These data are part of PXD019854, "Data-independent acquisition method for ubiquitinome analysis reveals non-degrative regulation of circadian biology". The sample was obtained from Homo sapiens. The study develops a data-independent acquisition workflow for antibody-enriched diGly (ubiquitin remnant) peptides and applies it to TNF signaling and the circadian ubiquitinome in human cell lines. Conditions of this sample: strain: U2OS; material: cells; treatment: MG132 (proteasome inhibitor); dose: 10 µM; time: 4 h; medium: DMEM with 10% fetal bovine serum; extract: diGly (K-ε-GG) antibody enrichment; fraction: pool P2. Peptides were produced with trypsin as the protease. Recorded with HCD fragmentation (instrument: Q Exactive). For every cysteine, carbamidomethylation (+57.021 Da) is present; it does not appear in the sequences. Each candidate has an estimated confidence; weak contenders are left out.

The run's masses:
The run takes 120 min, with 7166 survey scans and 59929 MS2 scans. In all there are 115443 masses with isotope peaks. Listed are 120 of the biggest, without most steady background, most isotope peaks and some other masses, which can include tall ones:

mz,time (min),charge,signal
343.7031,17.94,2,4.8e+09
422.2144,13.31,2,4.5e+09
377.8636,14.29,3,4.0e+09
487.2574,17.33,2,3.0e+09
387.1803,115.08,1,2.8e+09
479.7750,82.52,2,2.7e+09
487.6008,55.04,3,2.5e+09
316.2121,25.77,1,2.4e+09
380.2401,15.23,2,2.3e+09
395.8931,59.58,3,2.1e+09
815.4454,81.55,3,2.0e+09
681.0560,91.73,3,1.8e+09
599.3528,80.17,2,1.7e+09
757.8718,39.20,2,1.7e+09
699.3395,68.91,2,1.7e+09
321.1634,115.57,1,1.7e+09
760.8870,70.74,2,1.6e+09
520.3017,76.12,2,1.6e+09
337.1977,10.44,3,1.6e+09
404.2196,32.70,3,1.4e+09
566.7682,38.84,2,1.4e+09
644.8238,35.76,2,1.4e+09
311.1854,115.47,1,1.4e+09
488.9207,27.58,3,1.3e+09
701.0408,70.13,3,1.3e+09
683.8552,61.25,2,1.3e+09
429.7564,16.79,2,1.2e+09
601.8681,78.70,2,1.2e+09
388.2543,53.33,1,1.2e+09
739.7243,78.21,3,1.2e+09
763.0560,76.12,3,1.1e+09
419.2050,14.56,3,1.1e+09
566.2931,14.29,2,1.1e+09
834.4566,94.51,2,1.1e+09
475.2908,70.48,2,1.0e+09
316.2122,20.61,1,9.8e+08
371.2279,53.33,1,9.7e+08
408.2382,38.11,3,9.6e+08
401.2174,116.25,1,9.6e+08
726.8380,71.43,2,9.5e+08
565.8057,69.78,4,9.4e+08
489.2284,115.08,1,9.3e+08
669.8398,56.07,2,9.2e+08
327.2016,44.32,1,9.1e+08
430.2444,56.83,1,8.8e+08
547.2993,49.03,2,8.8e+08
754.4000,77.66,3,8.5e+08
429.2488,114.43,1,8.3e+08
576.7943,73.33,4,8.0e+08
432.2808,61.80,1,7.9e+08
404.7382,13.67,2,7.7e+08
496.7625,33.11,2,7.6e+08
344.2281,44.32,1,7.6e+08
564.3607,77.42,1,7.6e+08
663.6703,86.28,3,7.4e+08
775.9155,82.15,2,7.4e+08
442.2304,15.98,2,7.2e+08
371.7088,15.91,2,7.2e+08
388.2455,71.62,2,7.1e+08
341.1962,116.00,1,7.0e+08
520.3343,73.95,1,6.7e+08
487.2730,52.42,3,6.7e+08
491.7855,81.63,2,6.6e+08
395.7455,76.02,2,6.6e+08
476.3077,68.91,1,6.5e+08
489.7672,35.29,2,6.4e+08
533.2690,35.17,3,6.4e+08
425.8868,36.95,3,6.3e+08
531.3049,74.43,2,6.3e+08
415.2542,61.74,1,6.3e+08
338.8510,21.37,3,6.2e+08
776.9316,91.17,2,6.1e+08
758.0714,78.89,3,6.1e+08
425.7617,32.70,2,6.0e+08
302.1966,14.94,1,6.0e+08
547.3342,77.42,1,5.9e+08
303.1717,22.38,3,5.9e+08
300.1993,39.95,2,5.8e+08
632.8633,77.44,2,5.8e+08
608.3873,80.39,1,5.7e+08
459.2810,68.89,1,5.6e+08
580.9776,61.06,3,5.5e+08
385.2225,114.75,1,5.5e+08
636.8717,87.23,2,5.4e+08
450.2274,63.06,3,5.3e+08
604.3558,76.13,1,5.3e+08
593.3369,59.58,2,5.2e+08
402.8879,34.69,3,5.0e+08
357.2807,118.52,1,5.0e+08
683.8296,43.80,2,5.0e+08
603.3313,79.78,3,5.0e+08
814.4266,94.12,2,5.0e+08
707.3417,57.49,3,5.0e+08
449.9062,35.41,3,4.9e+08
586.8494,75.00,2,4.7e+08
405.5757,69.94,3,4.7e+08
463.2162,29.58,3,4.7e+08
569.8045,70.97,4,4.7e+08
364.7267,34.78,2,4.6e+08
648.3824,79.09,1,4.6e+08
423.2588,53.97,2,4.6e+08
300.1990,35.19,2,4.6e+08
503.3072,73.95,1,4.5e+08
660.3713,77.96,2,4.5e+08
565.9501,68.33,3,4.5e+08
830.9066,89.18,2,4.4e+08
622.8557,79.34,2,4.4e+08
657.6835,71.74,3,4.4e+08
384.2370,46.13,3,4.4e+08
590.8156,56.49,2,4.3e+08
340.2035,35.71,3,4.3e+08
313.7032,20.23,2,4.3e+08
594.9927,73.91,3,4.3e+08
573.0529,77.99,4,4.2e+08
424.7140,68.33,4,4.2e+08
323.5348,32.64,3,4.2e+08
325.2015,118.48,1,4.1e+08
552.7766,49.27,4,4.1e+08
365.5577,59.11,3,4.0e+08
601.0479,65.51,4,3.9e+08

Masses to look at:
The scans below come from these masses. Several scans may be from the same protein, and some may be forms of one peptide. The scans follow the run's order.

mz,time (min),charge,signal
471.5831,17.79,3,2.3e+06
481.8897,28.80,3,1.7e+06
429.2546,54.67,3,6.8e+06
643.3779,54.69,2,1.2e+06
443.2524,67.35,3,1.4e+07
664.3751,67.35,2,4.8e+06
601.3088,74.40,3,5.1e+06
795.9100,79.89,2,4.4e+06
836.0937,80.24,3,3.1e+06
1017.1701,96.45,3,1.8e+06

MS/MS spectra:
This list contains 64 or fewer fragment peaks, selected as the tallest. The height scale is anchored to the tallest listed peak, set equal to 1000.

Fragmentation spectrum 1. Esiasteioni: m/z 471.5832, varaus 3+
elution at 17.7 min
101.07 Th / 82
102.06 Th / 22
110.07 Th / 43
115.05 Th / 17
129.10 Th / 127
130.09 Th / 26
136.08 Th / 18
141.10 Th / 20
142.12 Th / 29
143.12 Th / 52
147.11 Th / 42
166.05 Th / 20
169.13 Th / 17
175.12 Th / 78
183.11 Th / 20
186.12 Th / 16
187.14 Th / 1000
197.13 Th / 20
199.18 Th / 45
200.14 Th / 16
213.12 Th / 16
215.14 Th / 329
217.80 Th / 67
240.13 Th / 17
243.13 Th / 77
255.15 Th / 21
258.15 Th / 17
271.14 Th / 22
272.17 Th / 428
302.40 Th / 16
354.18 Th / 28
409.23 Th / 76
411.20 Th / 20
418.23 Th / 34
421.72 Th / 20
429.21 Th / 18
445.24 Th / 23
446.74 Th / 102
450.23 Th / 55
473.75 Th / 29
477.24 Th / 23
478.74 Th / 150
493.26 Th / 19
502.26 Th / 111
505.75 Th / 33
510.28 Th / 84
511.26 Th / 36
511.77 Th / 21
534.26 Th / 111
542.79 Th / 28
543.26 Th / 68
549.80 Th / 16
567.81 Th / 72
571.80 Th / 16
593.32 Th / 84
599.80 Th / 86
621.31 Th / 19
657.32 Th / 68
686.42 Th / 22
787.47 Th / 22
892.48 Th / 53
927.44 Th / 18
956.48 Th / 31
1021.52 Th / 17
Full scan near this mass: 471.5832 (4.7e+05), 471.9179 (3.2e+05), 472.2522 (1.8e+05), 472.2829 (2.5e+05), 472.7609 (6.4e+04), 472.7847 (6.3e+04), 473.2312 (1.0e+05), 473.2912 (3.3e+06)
Sequences that fit:
1) TLIEGK(gg)M(ox)THPR (0.99)
Source protein: Prolow-density lipoprotein receptor-related protein 1 (LRP1, Q07954)
What each peak is:
101.07 Th / 82 "unknown"
102.06 Th / 22 "imm(E)"
110.07 Th / 43 "imm(H)"
115.05 Th / 17 "unknown"
129.10 Th / 127 "unknown"
130.09 Th / 26 "unknown"
136.08 Th / 18 "unknown"
141.10 Th / 20 "unknown"
142.12 Th / 29 "unknown"
143.12 Th / 52 "unknown"
147.11 Th / 42 "unknown"
166.05 Th / 20 "unknown"
169.13 Th / 17 "unknown"
175.12 Th / 78 "y1"
183.11 Th / 20 "unknown"
186.12 Th / 16 "unknown"
187.14 Th / 1000 "a2"
197.13 Th / 20 "b2-H2O"
199.18 Th / 45 "unknown"
200.14 Th / 16 "unknown"
213.12 Th / 16 "unknown"
215.14 Th / 329 "b2"
217.80 Th / 67 "unknown"
240.13 Th / 17 "unknown"
243.13 Th / 77 "int IE"
255.15 Th / 21 "y2-NH3"
258.15 Th / 17 "unknown"
271.14 Th / 22 "unknown"
272.17 Th / 428 "y2"
302.40 Th / 16 "unknown"
354.18 Th / 28 "unknown"
409.23 Th / 76 "y3"
411.20 Th / 20 "int EGK(gg)-H2O"
418.23 Th / 34 "y6-CH4SO 2+"
421.72 Th / 20 "unknown"
429.21 Th / 18 "int EGK(gg)"
445.24 Th / 23 "unknown"
446.74 Th / 102 "y7-CH4SO 2+"
450.23 Th / 55 "y6 2+"
473.75 Th / 29 "unknown"
477.24 Th / 23 "unknown"
478.74 Th / 150 "y7 2+"
493.26 Th / 19 "y4-NH3"
502.26 Th / 111 "unknown"
505.75 Th / 33 "unknown"
510.28 Th / 84 "y4"
511.26 Th / 36 "unknown"
511.77 Th / 21 "unknown"
534.26 Th / 111 "y8-H2O 2+"
542.79 Th / 28 "unknown"
543.26 Th / 68 "y8 2+"
549.80 Th / 16 "unknown"
567.81 Th / 72 "y9-CH4SO 2+"
571.80 Th / 16 "unknown"
593.32 Th / 84 "y5-CH4SO"
599.80 Th / 86 "y9 2+"
621.31 Th / 19 "unknown"
657.32 Th / 68 "y5"
686.42 Th / 22 "unknown"
787.47 Th / 22 "unknown"
892.48 Th / 53 "y7-CH4SO"
927.44 Th / 18 "unknown"
956.48 Th / 31 "y7"
1021.52 Th / 17 "y8-CH4SO"

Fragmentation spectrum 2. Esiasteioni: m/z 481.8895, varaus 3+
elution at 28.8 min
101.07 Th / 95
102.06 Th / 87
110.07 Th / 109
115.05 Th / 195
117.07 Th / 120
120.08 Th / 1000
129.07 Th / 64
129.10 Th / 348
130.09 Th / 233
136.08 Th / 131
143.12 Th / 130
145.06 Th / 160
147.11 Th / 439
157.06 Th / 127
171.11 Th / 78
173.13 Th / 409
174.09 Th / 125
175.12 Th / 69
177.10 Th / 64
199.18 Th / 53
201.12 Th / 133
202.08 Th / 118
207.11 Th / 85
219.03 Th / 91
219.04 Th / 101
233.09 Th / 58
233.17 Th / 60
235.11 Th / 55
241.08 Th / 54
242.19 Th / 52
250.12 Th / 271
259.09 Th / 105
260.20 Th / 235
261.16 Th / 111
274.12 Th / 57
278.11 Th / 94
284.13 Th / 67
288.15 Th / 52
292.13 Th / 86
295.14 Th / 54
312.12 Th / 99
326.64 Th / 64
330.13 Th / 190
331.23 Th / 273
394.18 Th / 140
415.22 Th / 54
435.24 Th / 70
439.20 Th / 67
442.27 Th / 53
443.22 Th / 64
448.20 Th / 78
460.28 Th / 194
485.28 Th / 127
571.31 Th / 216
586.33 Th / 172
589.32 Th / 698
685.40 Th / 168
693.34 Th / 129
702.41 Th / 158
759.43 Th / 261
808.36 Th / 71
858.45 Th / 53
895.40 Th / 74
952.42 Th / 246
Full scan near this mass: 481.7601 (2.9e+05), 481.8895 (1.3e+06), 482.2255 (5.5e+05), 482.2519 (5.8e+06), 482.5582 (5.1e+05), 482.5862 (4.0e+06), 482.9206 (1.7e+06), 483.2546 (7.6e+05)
Sequences that fit:
1) SGFSLGSDGK(gg)SCK (0.99)
Source protein: Prolow-density lipoprotein receptor-related protein 1 (LRP1, Q07954)
What each peak is:
101.07 Th / 95 "unknown"
102.06 Th / 87 "unknown"
110.07 Th / 109 "unknown"
115.05 Th / 195 "unknown"
117.07 Th / 120 "a2"
120.08 Th / 1000 "imm(F)"
129.07 Th / 64 "unknown"
129.10 Th / 348 "y1-H2O"
130.09 Th / 233 "y1-NH3"
136.08 Th / 131 "unknown"
143.12 Th / 130 "unknown"
145.06 Th / 160 "b2"
147.11 Th / 439 "y1"
157.06 Th / 127 "unknown"
171.11 Th / 78 "unknown"
173.13 Th / 409 "unknown"
174.09 Th / 125 "unknown"
175.12 Th / 69 "unknown"
177.10 Th / 64 "unknown"
199.18 Th / 53 "unknown"
201.12 Th / 133 "unknown"
202.08 Th / 118 "unknown"
207.11 Th / 85 "unknown"
219.03 Th / 91 "unknown"
219.04 Th / 101 "unknown"
233.09 Th / 58 "unknown"
233.17 Th / 60 "unknown"
235.11 Th / 55 "unknown"
241.08 Th / 54 "unknown"
242.19 Th / 52 "unknown"
250.12 Th / 271 "unknown"
259.09 Th / 105 "unknown"
260.20 Th / 235 "unknown"
261.16 Th / 111 "unknown"
274.12 Th / 57 "b3-H2O"
278.11 Th / 94 "unknown"
284.13 Th / 67 "unknown"
288.15 Th / 52 "unknown"
292.13 Th / 86 "b3"
295.14 Th / 54 "unknown"
312.12 Th / 99 "unknown"
326.64 Th / 64 "unknown"
330.13 Th / 190 "unknown"
331.23 Th / 273 "unknown"
394.18 Th / 140 "y3"
415.22 Th / 54 "unknown"
435.24 Th / 70 "unknown"
439.20 Th / 67 "y7-H2O 2+"
442.27 Th / 53 "unknown"
443.22 Th / 64 "unknown"
448.20 Th / 78 "y7 2+"
460.28 Th / 194 "unknown"
485.28 Th / 127 "unknown"
571.31 Th / 216 "unknown"
586.33 Th / 172 "unknown"
589.32 Th / 698 "unknown"
685.40 Th / 168 "unknown"
693.34 Th / 129 "y5"
702.41 Th / 158 "unknown"
759.43 Th / 261 "unknown"
808.36 Th / 71 "unknown"
858.45 Th / 53 "unknown"
895.40 Th / 74 "y7"
952.42 Th / 246 "y8"

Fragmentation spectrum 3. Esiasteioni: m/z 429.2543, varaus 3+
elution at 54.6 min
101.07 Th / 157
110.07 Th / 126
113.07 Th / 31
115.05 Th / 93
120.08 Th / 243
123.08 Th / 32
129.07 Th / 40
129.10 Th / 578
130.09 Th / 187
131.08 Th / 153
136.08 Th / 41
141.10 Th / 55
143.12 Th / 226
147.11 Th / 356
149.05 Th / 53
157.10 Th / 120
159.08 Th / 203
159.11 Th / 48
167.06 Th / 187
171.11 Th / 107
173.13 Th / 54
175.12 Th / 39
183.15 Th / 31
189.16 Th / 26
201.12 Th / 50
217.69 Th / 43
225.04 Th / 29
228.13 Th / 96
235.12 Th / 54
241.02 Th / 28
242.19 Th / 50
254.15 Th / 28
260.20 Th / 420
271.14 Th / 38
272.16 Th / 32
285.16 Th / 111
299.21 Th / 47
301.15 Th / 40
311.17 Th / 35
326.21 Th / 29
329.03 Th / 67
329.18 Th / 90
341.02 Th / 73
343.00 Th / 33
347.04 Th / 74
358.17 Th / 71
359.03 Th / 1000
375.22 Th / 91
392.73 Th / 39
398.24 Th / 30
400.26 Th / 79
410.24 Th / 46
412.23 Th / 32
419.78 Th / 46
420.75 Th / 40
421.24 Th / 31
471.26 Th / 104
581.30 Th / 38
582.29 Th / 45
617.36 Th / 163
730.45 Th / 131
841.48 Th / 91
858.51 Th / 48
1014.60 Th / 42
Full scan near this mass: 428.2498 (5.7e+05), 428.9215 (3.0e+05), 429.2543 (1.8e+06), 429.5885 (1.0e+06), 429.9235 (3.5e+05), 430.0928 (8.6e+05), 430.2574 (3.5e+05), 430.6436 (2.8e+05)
Sequences that fit:
1) TGIGVQLK(gg)DIK (0.99)
Source protein: Prolow-density lipoprotein receptor-related protein 1 (LRP1, Q07954)
What each peak is:
101.07 Th / 157 "imm(Q)"
110.07 Th / 126 "unknown"
113.07 Th / 31 "unknown"
115.05 Th / 93 "unknown"
120.08 Th / 243 "unknown"
123.08 Th / 32 "unknown"
129.07 Th / 40 "unknown"
129.10 Th / 578 "y1-H2O"
130.09 Th / 187 "y1-NH3"
131.08 Th / 153 "a2"
136.08 Th / 41 "unknown"
141.10 Th / 55 "unknown"
143.12 Th / 226 "unknown"
147.11 Th / 356 "y1"
149.05 Th / 53 "unknown"
157.10 Th / 120 "unknown"
159.08 Th / 203 "b2"
159.11 Th / 48 "unknown"
167.06 Th / 187 "unknown"
171.11 Th / 107 "unknown"
173.13 Th / 54 "unknown"
175.12 Th / 39 "unknown"
183.15 Th / 31 "unknown"
189.16 Th / 26 "unknown"
201.12 Th / 50 "unknown"
217.69 Th / 43 "unknown"
225.04 Th / 29 "unknown"
228.13 Th / 96 "int GIG"
235.12 Th / 54 "unknown"
241.02 Th / 28 "unknown"
242.19 Th / 50 "y2-H2O"
254.15 Th / 28 "b3-H2O"
260.20 Th / 420 "y2"
271.14 Th / 38 "unknown"
272.16 Th / 32 "b3"
285.16 Th / 111 "int GVQ"
299.21 Th / 47 "unknown"
301.15 Th / 40 "unknown"
311.17 Th / 35 "b4-H2O"
326.21 Th / 29 "unknown"
329.03 Th / 67 "unknown"
329.18 Th / 90 "b4"
341.02 Th / 73 "unknown"
343.00 Th / 33 "unknown"
347.04 Th / 74 "unknown"
358.17 Th / 71 "unknown"
359.03 Th / 1000 "unknown"
375.22 Th / 91 "y3"
392.73 Th / 39 "unknown"
398.24 Th / 30 "int IGVQ"
400.26 Th / 79 "unknown"
410.24 Th / 46 "b5-H2O"
412.23 Th / 32 "unknown"
419.78 Th / 46 "unknown"
420.75 Th / 40 "y6-H2O 2+"
421.24 Th / 31 "y6-NH3 2+"
471.26 Th / 104 "int LK(gg)D"
581.30 Th / 38 "unknown"
582.29 Th / 45 "unknown"
617.36 Th / 163 "y4"
730.45 Th / 131 "y5"
841.48 Th / 91 "y6-NH3"
858.51 Th / 48 "y6"
1014.60 Th / 42 "y8"

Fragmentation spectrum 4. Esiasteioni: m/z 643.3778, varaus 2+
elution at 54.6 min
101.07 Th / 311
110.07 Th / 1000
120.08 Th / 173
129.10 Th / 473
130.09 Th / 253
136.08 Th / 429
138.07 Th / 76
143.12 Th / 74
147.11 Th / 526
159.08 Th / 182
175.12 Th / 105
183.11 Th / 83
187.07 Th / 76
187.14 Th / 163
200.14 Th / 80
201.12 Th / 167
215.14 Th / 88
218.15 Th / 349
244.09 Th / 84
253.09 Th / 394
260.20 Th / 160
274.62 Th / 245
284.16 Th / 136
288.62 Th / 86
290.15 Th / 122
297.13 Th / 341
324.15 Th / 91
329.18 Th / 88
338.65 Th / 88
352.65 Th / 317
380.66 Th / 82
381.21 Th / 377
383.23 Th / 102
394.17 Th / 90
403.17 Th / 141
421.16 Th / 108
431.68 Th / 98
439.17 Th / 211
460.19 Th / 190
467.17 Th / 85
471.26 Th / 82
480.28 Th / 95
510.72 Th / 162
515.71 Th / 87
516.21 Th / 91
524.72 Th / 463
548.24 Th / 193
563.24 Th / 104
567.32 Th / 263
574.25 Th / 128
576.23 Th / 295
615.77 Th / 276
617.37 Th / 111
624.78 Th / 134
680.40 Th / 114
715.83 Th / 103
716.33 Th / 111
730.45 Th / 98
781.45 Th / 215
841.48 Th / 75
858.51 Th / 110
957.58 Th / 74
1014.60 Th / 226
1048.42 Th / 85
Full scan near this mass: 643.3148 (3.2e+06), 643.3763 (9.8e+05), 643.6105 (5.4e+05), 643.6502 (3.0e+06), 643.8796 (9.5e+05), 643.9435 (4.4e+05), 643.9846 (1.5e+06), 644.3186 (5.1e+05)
Same neutral mass as scan 3, at another charge and at about the same time. Recurring here: scan 3's b2, b4, y1, y2, y4, y5, y6 and y8.
Sequences that fit:
1) TGIGVQLK(gg)DIK (0.99)
Source protein: Prolow-density lipoprotein receptor-related protein 1 (LRP1, Q07954)
What each peak is:
101.07 Th / 311 "imm(Q)"
110.07 Th / 1000 "unknown"
120.08 Th / 173 "unknown"
129.10 Th / 473 "y1-H2O"
130.09 Th / 253 "y1-NH3"
136.08 Th / 429 "unknown"
138.07 Th / 76 "unknown"
143.12 Th / 74 "unknown"
147.11 Th / 526 "y1"
159.08 Th / 182 "b2"
175.12 Th / 105 "unknown"
183.11 Th / 83 "unknown"
187.07 Th / 76 "unknown"
187.14 Th / 163 "unknown"
200.14 Th / 80 "unknown"
201.12 Th / 167 "unknown"
215.14 Th / 88 "unknown"
218.15 Th / 349 "unknown"
244.09 Th / 84 "unknown"
253.09 Th / 394 "unknown"
260.20 Th / 160 "y2"
274.62 Th / 245 "unknown"
284.16 Th / 136 "unknown"
288.62 Th / 86 "unknown"
290.15 Th / 122 "unknown"
297.13 Th / 341 "unknown"
324.15 Th / 91 "unknown"
329.18 Th / 88 "b4"
338.65 Th / 88 "unknown"
352.65 Th / 317 "unknown"
380.66 Th / 82 "unknown"
381.21 Th / 377 "unknown"
383.23 Th / 102 "unknown"
394.17 Th / 90 "unknown"
403.17 Th / 141 "unknown"
421.16 Th / 108 "unknown"
431.68 Th / 98 "unknown"
439.17 Th / 211 "unknown"
460.19 Th / 190 "unknown"
467.17 Th / 85 "unknown"
471.26 Th / 82 "unknown"
480.28 Th / 95 "unknown"
510.72 Th / 162 "unknown"
515.71 Th / 87 "unknown"
516.21 Th / 91 "unknown"
524.72 Th / 463 "unknown"
548.24 Th / 193 "unknown"
563.24 Th / 104 "unknown"
567.32 Th / 263 "unknown"
574.25 Th / 128 "unknown"
576.23 Th / 295 "unknown"
615.77 Th / 276 "unknown"
617.37 Th / 111 "y4"
624.78 Th / 134 "unknown"
680.40 Th / 114 "unknown"
715.83 Th / 103 "unknown"
716.33 Th / 111 "unknown"
730.45 Th / 98 "y5"
781.45 Th / 215 "unknown"
841.48 Th / 75 "y6-NH3"
858.51 Th / 110 "y6"
957.58 Th / 74 "y7"
1014.60 Th / 226 "y8"
1048.42 Th / 85 "unknown"
Likely also present: HDWHQTGGEVTISVYAK (3+, m/z 643.32): 218.15 [y2]; 253.09 [b2]; 381.21 [y3]; 439.17 [b3]; 480.28 [y4]; 567.32 [y5]; 576.23 [b4]; 680.40 [y6]; 781.45 [y7]; 1048.42 [b9]

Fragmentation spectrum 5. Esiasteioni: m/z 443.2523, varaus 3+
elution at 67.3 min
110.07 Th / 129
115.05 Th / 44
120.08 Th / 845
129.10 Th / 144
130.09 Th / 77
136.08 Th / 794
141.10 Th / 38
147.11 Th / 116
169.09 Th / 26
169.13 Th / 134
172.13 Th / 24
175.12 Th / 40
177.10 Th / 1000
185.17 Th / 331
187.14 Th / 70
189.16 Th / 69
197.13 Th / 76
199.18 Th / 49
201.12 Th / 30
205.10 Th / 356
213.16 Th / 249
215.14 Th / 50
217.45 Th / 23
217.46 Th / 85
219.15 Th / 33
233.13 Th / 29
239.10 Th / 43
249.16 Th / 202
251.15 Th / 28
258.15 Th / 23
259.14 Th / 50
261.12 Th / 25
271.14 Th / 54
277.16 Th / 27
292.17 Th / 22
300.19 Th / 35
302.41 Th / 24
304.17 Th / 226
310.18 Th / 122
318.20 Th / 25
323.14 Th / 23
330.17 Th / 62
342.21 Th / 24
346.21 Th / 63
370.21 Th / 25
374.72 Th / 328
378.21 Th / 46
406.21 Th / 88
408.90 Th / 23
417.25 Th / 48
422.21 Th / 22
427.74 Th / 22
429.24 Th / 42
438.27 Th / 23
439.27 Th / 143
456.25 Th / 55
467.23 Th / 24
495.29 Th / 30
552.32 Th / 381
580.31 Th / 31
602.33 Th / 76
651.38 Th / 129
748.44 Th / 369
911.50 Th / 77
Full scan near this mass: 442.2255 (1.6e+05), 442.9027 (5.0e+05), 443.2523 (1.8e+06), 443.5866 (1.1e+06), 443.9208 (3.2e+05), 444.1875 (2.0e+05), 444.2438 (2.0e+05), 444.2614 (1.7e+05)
Sequences that fit:
1) GFVLYPVK(gg)YK (0.99)
Source protein: DNA-directed RNA polymerase II subunit RPB7 (POLR2G, P62487)
What each peak is:
110.07 Th / 129 "unknown"
115.05 Th / 44 "unknown"
120.08 Th / 845 "imm(F)"
129.10 Th / 144 "y1-H2O"
130.09 Th / 77 "y1-NH3"
136.08 Th / 794 "imm(Y)"
141.10 Th / 38 "unknown"
147.11 Th / 116 "y1"
169.09 Th / 26 "unknown"
169.13 Th / 134 "int PV-CO"
172.13 Th / 24 "unknown"
175.12 Th / 40 "unknown"
177.10 Th / 1000 "a2"
185.17 Th / 331 "int VL-CO"
187.14 Th / 70 "unknown"
189.16 Th / 69 "unknown"
197.13 Th / 76 "int PV"
199.18 Th / 49 "unknown"
201.12 Th / 30 "unknown"
205.10 Th / 356 "b2"
213.16 Th / 249 "int VL"
215.14 Th / 50 "unknown"
217.45 Th / 23 "unknown"
217.46 Th / 85 "unknown"
219.15 Th / 33 "unknown"
233.13 Th / 29 "int YP-CO"
239.10 Th / 43 "unknown"
249.16 Th / 202 "int LY-CO"
251.15 Th / 28 "unknown"
258.15 Th / 23 "unknown"
259.14 Th / 50 "unknown"
261.12 Th / 25 "int YP"
271.14 Th / 54 "unknown"
277.16 Th / 27 "int LY"
292.17 Th / 22 "y2-H2O"
300.19 Th / 35 "unknown"
302.41 Th / 24 "unknown"
304.17 Th / 226 "b3"
310.18 Th / 122 "y2"
318.20 Th / 25 "unknown"
323.14 Th / 23 "unknown"
330.17 Th / 62 "unknown"
342.21 Th / 24 "int VK(gg)"
346.21 Th / 63 "unknown"
370.21 Th / 25 "unknown"
374.72 Th / 328 "y5 2+"
378.21 Th / 46 "int K(gg)Y-CO"
406.21 Th / 88 "int K(gg)Y"
408.90 Th / 23 "unknown"
417.25 Th / 48 "b4"
422.21 Th / 22 "unknown"
427.74 Th / 22 "unknown"
429.24 Th / 42 "unknown"
438.27 Th / 23 "unknown"
439.27 Th / 143 "int PVK(gg)"
456.25 Th / 55 "y6 2+"
467.23 Th / 24 "unknown"
495.29 Th / 30 "unknown"
552.32 Th / 381 "y3"
580.31 Th / 31 "b5"
602.33 Th / 76 "int YPVK(gg)"
651.38 Th / 129 "y4"
748.44 Th / 369 "y5"
911.50 Th / 77 "y6"

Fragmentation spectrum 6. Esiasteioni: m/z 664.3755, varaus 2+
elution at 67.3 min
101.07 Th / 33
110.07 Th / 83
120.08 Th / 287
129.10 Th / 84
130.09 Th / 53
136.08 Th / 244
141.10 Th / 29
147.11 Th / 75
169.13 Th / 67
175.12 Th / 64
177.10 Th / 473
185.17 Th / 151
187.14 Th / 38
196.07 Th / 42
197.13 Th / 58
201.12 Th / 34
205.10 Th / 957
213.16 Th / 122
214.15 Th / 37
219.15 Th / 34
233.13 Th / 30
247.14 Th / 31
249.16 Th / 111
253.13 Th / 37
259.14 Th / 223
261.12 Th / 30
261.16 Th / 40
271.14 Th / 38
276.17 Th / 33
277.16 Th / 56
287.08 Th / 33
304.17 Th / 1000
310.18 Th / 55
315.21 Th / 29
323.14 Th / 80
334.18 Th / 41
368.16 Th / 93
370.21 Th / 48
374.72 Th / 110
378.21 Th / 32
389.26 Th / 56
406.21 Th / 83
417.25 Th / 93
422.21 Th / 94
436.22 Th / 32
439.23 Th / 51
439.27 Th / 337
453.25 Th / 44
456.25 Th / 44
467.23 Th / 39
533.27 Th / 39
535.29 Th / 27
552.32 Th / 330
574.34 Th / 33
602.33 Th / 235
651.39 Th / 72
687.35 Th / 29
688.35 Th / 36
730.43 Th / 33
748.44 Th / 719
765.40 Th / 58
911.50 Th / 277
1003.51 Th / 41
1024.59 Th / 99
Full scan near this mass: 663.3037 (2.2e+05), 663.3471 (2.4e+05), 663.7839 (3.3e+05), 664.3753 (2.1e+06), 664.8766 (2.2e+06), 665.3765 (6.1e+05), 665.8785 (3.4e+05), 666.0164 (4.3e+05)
Same neutral mass as scan 5, in a different charge state and at about the same time. Recurring here: that scan's y1, y2, y3, y4, y5, y5 2+, y6 and y6 2+.
Sequences that fit:
1) GFVLYPVK(gg)YK (0.99)
Source protein: DNA-directed RNA polymerase II subunit RPB7 (POLR2G, P62487)
What each peak is:
101.07 Th / 33 "unknown"
110.07 Th / 83 "unknown"
120.08 Th / 287 "imm(F)"
129.10 Th / 84 "y1-H2O"
130.09 Th / 53 "y1-NH3"
136.08 Th / 244 "imm(Y)"
141.10 Th / 29 "unknown"
147.11 Th / 75 "y1"
169.13 Th / 67 "int PV-CO"
175.12 Th / 64 "unknown"
177.10 Th / 473 "a2"
185.17 Th / 151 "int VL-CO"
187.14 Th / 38 "unknown"
196.07 Th / 42 "unknown"
197.13 Th / 58 "int PV"
201.12 Th / 34 "unknown"
205.10 Th / 957 "b2"
213.16 Th / 122 "int VL"
214.15 Th / 37 "unknown"
219.15 Th / 34 "int FV-CO"
233.13 Th / 30 "int YP-CO"
247.14 Th / 31 "int FV"
249.16 Th / 111 "int LY-CO"
253.13 Th / 37 "unknown"
259.14 Th / 223 "unknown"
261.12 Th / 30 "int YP"
261.16 Th / 40 "unknown"
271.14 Th / 38 "unknown"
276.17 Th / 33 "a3"
277.16 Th / 56 "int LY"
287.08 Th / 33 "unknown"
304.17 Th / 1000 "b3"
310.18 Th / 55 "y2"
315.21 Th / 29 "unknown"
323.14 Th / 80 "unknown"
334.18 Th / 41 "unknown"
368.16 Th / 93 "unknown"
370.21 Th / 48 "unknown"
374.72 Th / 110 "y5 2+"
378.21 Th / 32 "int K(gg)Y-CO"
389.26 Th / 56 "a4"
406.21 Th / 83 "int K(gg)Y"
417.25 Th / 93 "b4"
422.21 Th / 94 "unknown"
436.22 Th / 32 "unknown"
439.23 Th / 51 "unknown"
439.27 Th / 337 "int PVK(gg)"
453.25 Th / 44 "unknown"
456.25 Th / 44 "y6 2+"
467.23 Th / 39 "unknown"
533.27 Th / 39 "unknown"
535.29 Th / 27 "y3-NH3"
552.32 Th / 330 "y3"
574.34 Th / 33 "unknown"
602.33 Th / 235 "int YPVK(gg)"
651.39 Th / 72 "y4"
687.35 Th / 29 "unknown"
688.35 Th / 36 "unknown"
730.43 Th / 33 "unknown"
748.44 Th / 719 "y5"
765.40 Th / 58 "unknown"
911.50 Th / 277 "y6"
1003.51 Th / 41 "unknown"
1024.59 Th / 99 "y7"

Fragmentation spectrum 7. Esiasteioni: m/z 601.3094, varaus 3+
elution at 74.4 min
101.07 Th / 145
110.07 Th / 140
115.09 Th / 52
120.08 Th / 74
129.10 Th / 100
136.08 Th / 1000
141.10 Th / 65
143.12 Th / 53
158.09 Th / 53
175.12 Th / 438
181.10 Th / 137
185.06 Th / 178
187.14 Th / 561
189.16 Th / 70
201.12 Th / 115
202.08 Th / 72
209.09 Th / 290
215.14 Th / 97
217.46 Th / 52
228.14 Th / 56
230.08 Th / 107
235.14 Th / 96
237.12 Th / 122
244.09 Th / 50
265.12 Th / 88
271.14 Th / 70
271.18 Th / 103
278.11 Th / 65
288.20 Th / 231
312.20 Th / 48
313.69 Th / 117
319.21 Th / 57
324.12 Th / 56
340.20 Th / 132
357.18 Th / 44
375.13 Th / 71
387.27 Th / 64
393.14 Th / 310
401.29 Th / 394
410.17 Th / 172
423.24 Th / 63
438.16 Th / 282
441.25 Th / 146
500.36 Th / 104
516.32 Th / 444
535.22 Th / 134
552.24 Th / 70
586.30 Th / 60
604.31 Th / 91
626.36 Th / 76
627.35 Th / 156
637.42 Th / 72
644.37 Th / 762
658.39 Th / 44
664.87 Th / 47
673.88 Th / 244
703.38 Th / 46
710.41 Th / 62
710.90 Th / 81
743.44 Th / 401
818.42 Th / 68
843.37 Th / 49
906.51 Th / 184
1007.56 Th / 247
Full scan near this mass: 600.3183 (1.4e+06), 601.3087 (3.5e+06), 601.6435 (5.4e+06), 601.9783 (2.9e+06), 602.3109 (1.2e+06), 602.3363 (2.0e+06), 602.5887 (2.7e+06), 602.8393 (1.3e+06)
Sequences that fit:
1) EPDNPK(gg)TYVQDILR (0.99)
Source protein: Nitric oxide synthase 3 (NOS3, P29474)
What each peak is:
101.07 Th / 145 "imm(Q)"
110.07 Th / 140 "unknown"
115.09 Th / 52 "unknown"
120.08 Th / 74 "unknown"
129.10 Th / 100 "unknown"
136.08 Th / 1000 "imm(Y)"
141.10 Th / 65 "unknown"
143.12 Th / 53 "unknown"
158.09 Th / 53 "y1-NH3"
175.12 Th / 438 "y1"
181.10 Th / 137 "unknown"
185.06 Th / 178 "unknown"
187.14 Th / 561 "unknown"
189.16 Th / 70 "unknown"
201.12 Th / 115 "unknown"
202.08 Th / 72 "int DN-CO"
209.09 Th / 290 "b2-H2O"
215.14 Th / 97 "unknown"
217.46 Th / 52 "unknown"
228.14 Th / 56 "int VQ"
230.08 Th / 107 "int DN"
235.14 Th / 96 "unknown"
237.12 Th / 122 "int TY-CO"
244.09 Th / 50 "int QD"
265.12 Th / 88 "int TY"
271.14 Th / 70 "unknown"
271.18 Th / 103 "y2-NH3"
278.11 Th / 65 "unknown"
288.20 Th / 231 "y2"
312.20 Th / 48 "int PK(gg)-CO"
313.69 Th / 117 "y5-H2O 2+"
319.21 Th / 57 "unknown"
324.12 Th / 56 "b3-H2O"
340.20 Th / 132 "int PK(gg)"
357.18 Th / 44 "int QDI"
375.13 Th / 71 "unknown"
387.27 Th / 64 "unknown"
393.14 Th / 310 "unknown"
401.29 Th / 394 "y3"
410.17 Th / 172 "unknown"
423.24 Th / 63 "int PK(gg)T-H2O"
438.16 Th / 282 "b4-H2O"
441.25 Th / 146 "int PK(gg)T"
500.36 Th / 104 "unknown"
516.32 Th / 444 "y4"
535.22 Th / 134 "b5-H2O"
552.24 Th / 70 "unknown"
586.30 Th / 60 "unknown"
604.31 Th / 91 "int PK(gg)TY"
626.36 Th / 76 "y5-H2O"
627.35 Th / 156 "y5-NH3"
637.42 Th / 72 "unknown"
644.37 Th / 762 "y5"
658.39 Th / 44 "unknown"
664.87 Th / 47 "y10-H2O 2+"
673.88 Th / 244 "y10 2+"
703.38 Th / 46 "int PK(gg)TYV"
710.41 Th / 62 "unknown"
710.90 Th / 81 "unknown"
743.44 Th / 401 "y6"
818.42 Th / 68 "unknown"
843.37 Th / 49 "unknown"
906.51 Th / 184 "y7"
1007.56 Th / 247 "y8"

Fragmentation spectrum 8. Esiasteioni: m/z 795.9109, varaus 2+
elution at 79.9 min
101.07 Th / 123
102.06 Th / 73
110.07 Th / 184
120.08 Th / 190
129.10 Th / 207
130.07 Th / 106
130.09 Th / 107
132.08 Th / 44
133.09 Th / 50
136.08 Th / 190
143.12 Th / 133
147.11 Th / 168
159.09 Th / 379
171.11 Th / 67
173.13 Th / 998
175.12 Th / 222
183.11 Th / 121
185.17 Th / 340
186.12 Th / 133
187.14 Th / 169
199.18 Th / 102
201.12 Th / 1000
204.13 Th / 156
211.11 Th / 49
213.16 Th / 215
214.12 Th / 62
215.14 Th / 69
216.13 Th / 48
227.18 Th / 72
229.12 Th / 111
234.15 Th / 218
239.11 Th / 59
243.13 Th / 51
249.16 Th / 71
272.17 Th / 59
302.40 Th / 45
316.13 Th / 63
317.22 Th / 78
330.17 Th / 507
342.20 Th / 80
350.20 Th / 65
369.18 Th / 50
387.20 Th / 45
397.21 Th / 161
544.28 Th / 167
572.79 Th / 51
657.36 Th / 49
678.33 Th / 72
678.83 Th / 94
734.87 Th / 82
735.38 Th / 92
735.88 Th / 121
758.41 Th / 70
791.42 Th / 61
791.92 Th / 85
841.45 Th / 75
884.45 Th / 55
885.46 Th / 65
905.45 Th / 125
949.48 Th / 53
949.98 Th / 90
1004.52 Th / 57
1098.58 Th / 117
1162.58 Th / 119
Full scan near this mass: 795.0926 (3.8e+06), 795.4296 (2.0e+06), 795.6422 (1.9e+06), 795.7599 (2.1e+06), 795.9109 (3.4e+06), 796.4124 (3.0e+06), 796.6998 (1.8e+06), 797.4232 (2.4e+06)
Sequences that fit:
1) SLEVGTVM(ox)TLFYSK (0.99)
Source protein: 1-phosphatidylinositol 4,5-bisphosphate phosphodiesterase gamma-1 (PLCG1, P19174)
What each peak is:
101.07 Th / 123 "unknown"
102.06 Th / 73 "imm(E)"
110.07 Th / 184 "unknown"
120.08 Th / 190 "imm(F)"
129.10 Th / 207 "y1-H2O"
130.07 Th / 106 "unknown"
130.09 Th / 107 "y1-NH3"
132.08 Th / 44 "unknown"
133.09 Th / 50 "unknown"
136.08 Th / 190 "imm(Y)"
143.12 Th / 133 "unknown"
147.11 Th / 168 "y1"
159.09 Th / 379 "unknown"
171.11 Th / 67 "unknown"
173.13 Th / 998 "a2"
175.12 Th / 222 "unknown"
183.11 Th / 121 "b2-H2O"
185.17 Th / 340 "unknown"
186.12 Th / 133 "unknown"
187.14 Th / 169 "int TL-CO"
199.18 Th / 102 "unknown"
201.12 Th / 1000 "b2"
204.13 Th / 156 "unknown"
211.11 Th / 49 "int EV-H2O"
213.16 Th / 215 "unknown"
214.12 Th / 62 "unknown"
215.14 Th / 69 "int TL"
216.13 Th / 48 "y2-H2O"
227.18 Th / 72 "unknown"
229.12 Th / 111 "int EV"
234.15 Th / 218 "y2"
239.11 Th / 59 "unknown"
243.13 Th / 51 "int LE"
249.16 Th / 71 "unknown"
272.17 Th / 59 "unknown"
302.40 Th / 45 "unknown"
316.13 Th / 63 "unknown"
317.22 Th / 78 "unknown"
330.17 Th / 507 "b3"
342.20 Th / 80 "int LEV"
350.20 Th / 65 "unknown"
369.18 Th / 50 "unknown"
387.20 Th / 45 "unknown"
397.21 Th / 161 "y3"
544.28 Th / 167 "y4"
572.79 Th / 51 "y10-H2O 2+"
657.36 Th / 49 "y5"
678.33 Th / 72 "unknown"
678.83 Th / 94 "unknown"
734.87 Th / 82 "unknown"
735.38 Th / 92 "unknown"
735.88 Th / 121 "unknown"
758.41 Th / 70 "y6"
791.42 Th / 61 "unknown"
791.92 Th / 85 "unknown"
841.45 Th / 75 "y7-CH4SO"
884.45 Th / 55 "unknown"
885.46 Th / 65 "unknown"
905.45 Th / 125 "y7"
949.48 Th / 53 "unknown"
949.98 Th / 90 "unknown"
1004.52 Th / 57 "y8"
1098.58 Th / 117 "y10-CH4SO"
1162.58 Th / 119 "y10"

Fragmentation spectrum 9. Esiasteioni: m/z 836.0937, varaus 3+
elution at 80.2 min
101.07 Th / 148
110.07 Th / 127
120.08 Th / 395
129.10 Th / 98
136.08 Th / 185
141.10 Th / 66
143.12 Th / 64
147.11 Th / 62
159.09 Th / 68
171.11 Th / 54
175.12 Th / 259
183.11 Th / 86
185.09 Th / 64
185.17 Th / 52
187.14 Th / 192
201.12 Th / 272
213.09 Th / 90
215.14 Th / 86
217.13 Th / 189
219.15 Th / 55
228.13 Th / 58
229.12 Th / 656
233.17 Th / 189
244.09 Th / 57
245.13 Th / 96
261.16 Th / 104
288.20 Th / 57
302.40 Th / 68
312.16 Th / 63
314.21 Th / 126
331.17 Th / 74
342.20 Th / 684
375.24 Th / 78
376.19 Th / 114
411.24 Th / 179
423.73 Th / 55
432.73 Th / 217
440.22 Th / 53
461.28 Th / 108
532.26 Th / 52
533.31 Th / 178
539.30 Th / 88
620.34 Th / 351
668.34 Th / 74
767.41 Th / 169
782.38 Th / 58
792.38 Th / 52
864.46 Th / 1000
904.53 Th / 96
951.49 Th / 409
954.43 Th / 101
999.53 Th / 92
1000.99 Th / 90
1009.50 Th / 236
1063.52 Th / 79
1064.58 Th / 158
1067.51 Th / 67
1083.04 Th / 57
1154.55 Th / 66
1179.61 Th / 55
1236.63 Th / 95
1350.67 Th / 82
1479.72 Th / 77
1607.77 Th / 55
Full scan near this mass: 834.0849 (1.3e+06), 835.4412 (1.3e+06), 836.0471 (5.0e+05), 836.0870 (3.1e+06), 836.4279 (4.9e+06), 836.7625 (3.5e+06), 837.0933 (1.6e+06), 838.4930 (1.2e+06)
Sequences that fit:
1) IDIFPAK(gg)QENGDLSPFSGTSLR (0.99)
Source protein: a variant or close relative of 1-phosphatidylinositol 4,5-bisphosphate phosphodiesterase gamma-1 (PLCG1, P19174)
What each peak is:
101.07 Th / 148 "imm(Q)"
110.07 Th / 127 "unknown"
120.08 Th / 395 "imm(F)"
129.10 Th / 98 "unknown"
136.08 Th / 185 "unknown"
141.10 Th / 66 "unknown"
143.12 Th / 64 "unknown"
147.11 Th / 62 "unknown"
159.09 Th / 68 "unknown"
171.11 Th / 54 "unknown"
175.12 Th / 259 "y1"
183.11 Th / 86 "unknown"
185.09 Th / 64 "int SP"
185.17 Th / 52 "unknown"
187.14 Th / 192 "unknown"
201.12 Th / 272 "a2"
213.09 Th / 90 "unknown"
215.14 Th / 86 "unknown"
217.13 Th / 189 "int FP-CO"
219.15 Th / 55 "unknown"
228.13 Th / 58 "unknown"
229.12 Th / 656 "b2"
233.17 Th / 189 "int IF-CO"
244.09 Th / 57 "int EN"
245.13 Th / 96 "int FP"
261.16 Th / 104 "int IF"
288.20 Th / 57 "y2"
302.40 Th / 68 "unknown"
312.16 Th / 63 "unknown"
314.21 Th / 126 "a3"
331.17 Th / 74 "unknown"
342.20 Th / 684 "b3"
375.24 Th / 78 "y3"
376.19 Th / 114 "int DIF"
411.24 Th / 179 "int PAK(gg)"
423.73 Th / 55 "y8-H2O 2+"
432.73 Th / 217 "y8 2+"
440.22 Th / 53 "unknown"
461.28 Th / 108 "unknown"
532.26 Th / 52 "unknown"
533.31 Th / 178 "y5"
539.30 Th / 88 "int PAK(gg)Q"
620.34 Th / 351 "y6"
668.34 Th / 74 "int PAK(gg)QE"
767.41 Th / 169 "y7"
782.38 Th / 58 "int PAK(gg)QEN"
792.38 Th / 52 "unknown"
864.46 Th / 1000 "y8"
904.53 Th / 96 "unknown"
951.49 Th / 409 "y9"
954.43 Th / 101 "unknown"
999.53 Th / 92 "unknown"
1000.99 Th / 90 "y18-NH3 2+"
1009.50 Th / 236 "y18 2+"
1063.52 Th / 79 "unknown"
1064.58 Th / 158 "y10"
1067.51 Th / 67 "unknown"
1083.04 Th / 57 "y19 2+"
1154.55 Th / 66 "unknown"
1179.61 Th / 55 "y11"
1236.63 Th / 95 "y12"
1350.67 Th / 82 "y13"
1479.72 Th / 77 "y14"
1607.77 Th / 55 "y15"

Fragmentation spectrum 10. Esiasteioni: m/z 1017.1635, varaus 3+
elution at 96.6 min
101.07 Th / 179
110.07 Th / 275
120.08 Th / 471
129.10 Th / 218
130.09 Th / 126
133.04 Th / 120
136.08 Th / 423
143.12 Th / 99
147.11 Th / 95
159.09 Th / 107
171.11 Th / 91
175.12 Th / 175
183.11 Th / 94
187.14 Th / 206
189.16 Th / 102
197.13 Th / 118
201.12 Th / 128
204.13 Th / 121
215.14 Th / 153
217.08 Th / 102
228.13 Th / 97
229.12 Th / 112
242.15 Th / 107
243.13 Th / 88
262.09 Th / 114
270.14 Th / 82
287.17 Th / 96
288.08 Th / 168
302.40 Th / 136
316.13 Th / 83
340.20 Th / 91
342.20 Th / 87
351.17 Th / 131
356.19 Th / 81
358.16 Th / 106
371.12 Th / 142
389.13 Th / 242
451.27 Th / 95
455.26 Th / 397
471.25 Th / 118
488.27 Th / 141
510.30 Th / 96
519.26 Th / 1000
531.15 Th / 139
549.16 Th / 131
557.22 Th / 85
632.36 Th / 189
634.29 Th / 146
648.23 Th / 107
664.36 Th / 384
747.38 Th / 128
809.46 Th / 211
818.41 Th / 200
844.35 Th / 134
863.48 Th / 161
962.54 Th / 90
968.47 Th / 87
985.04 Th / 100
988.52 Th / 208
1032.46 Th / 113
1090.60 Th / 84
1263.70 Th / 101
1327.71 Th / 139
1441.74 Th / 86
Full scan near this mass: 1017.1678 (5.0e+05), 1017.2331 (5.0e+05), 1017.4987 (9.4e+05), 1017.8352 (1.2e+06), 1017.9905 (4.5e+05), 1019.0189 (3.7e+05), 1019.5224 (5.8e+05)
Sequences that fit:
1) N(deam)GDTCVTLLDLELYNPK(gg)GIALDPAM(ox)GK (0.90)
Source protein: Prolow-density lipoprotein receptor-related protein 1 (LRP1, Q07954)
What each peak is:
101.07 Th / 179 "unknown"
110.07 Th / 275 "unknown"
120.08 Th / 471 "unknown"
129.10 Th / 218 "y1-H2O"
130.09 Th / 126 "y1-NH3"
133.04 Th / 120 "imm(C(cam))"
136.08 Th / 423 "imm(Y)"
143.12 Th / 99 "int GI-CO"
147.11 Th / 95 "y1"
159.09 Th / 107 "unknown"
171.11 Th / 91 "int GI"
175.12 Th / 175 "unknown"
183.11 Th / 94 "int VT-H2O"
187.14 Th / 206 "int TL-CO"
189.16 Th / 102 "unknown"
197.13 Th / 118 "int TL-H2O"
201.12 Th / 128 "int VT"
204.13 Th / 121 "y2"
215.14 Th / 153 "int TL"
217.08 Th / 102 "int DT"
228.13 Th / 97 "unknown"
229.12 Th / 112 "int LD"
242.15 Th / 107 "int GIA"
243.13 Th / 88 "int LE"
262.09 Th / 114 "int TC"
270.14 Th / 82 "unknown"
287.17 Th / 96 "y3-CH4SO"
288.08 Th / 168 "b3"
302.40 Th / 136 "unknown"
316.13 Th / 83 "int PAM(ox)"
340.20 Th / 91 "int PK(gg)"
342.20 Th / 87 "int LLD"
351.17 Th / 131 "y3"
356.19 Th / 81 "unknown"
358.16 Th / 106 "int DLE"
371.12 Th / 142 "b4-H2O"
389.13 Th / 242 "b4"
451.27 Th / 95 "unknown"
455.26 Th / 397 "y5-CH4SO"
471.25 Th / 118 "int LDLE"
488.27 Th / 141 "unknown"
510.30 Th / 96 "int PK(gg)GI"
519.26 Th / 1000 "y5"
531.15 Th / 139 "b5-H2O"
549.16 Th / 131 "b5"
557.22 Th / 85 "unknown"
632.36 Th / 189 "y12-CH4SO 2+"
634.29 Th / 146 "y6"
648.23 Th / 107 "b6"
664.36 Th / 384 "y12 2+"
747.38 Th / 128 "y7"
809.46 Th / 211 "unknown"
818.41 Th / 200 "y8"
844.35 Th / 134 "b8-H2O"
863.48 Th / 161 "unknown"
962.54 Th / 90 "unknown"
968.47 Th / 87 "unknown"
985.04 Th / 100 "unknown"
988.52 Th / 208 "y10"
1032.46 Th / 113 "unknown"
1090.60 Th / 84 "unknown"
1263.70 Th / 101 "y12-CH4SO"
1327.71 Th / 139 "y12"
1441.74 Th / 86 "y13"

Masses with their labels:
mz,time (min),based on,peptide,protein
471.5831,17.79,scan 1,TLIEGK(gg)M(ox)THPR,LRP1
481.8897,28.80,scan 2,SGFSLGSDGK(gg)SCK,LRP1
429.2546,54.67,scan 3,TGIGVQLK(gg)DIK,LRP1
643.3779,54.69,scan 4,TGIGVQLK(gg)DIK,LRP1
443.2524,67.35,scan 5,GFVLYPVK(gg)YK,POLR2G
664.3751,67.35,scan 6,GFVLYPVK(gg)YK,POLR2G
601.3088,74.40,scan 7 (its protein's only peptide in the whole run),EPDNPK(gg)TYVQDILR,NOS3 (rests on one peptide)
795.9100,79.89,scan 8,SLEVGTVM(ox)TLFYSK,PLCG1
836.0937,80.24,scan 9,IDIFPAK(gg)QENGDLSPFSGTSLR,a variant or close relative of PLCG1
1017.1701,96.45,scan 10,N(deam)GDTCVTLLDLELYNPK(gg)GIALDPAM(ox)GK,LRP1

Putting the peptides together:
- Scans 1, 2, 3, 4 and 10: 4 peptides of Prolow-density lipoprotein receptor-related protein 1 (LRP1, Q07954). These scans cover residues 310-336, 508-520, 641-651 and 2136-2146 of its 4544 residues.
- Scans 8 and 9: 2 peptides of 1-phosphatidylinositol 4,5-bisphosphate phosphodiesterase gamma-1 (PLCG1, P19174) or of its close relatives.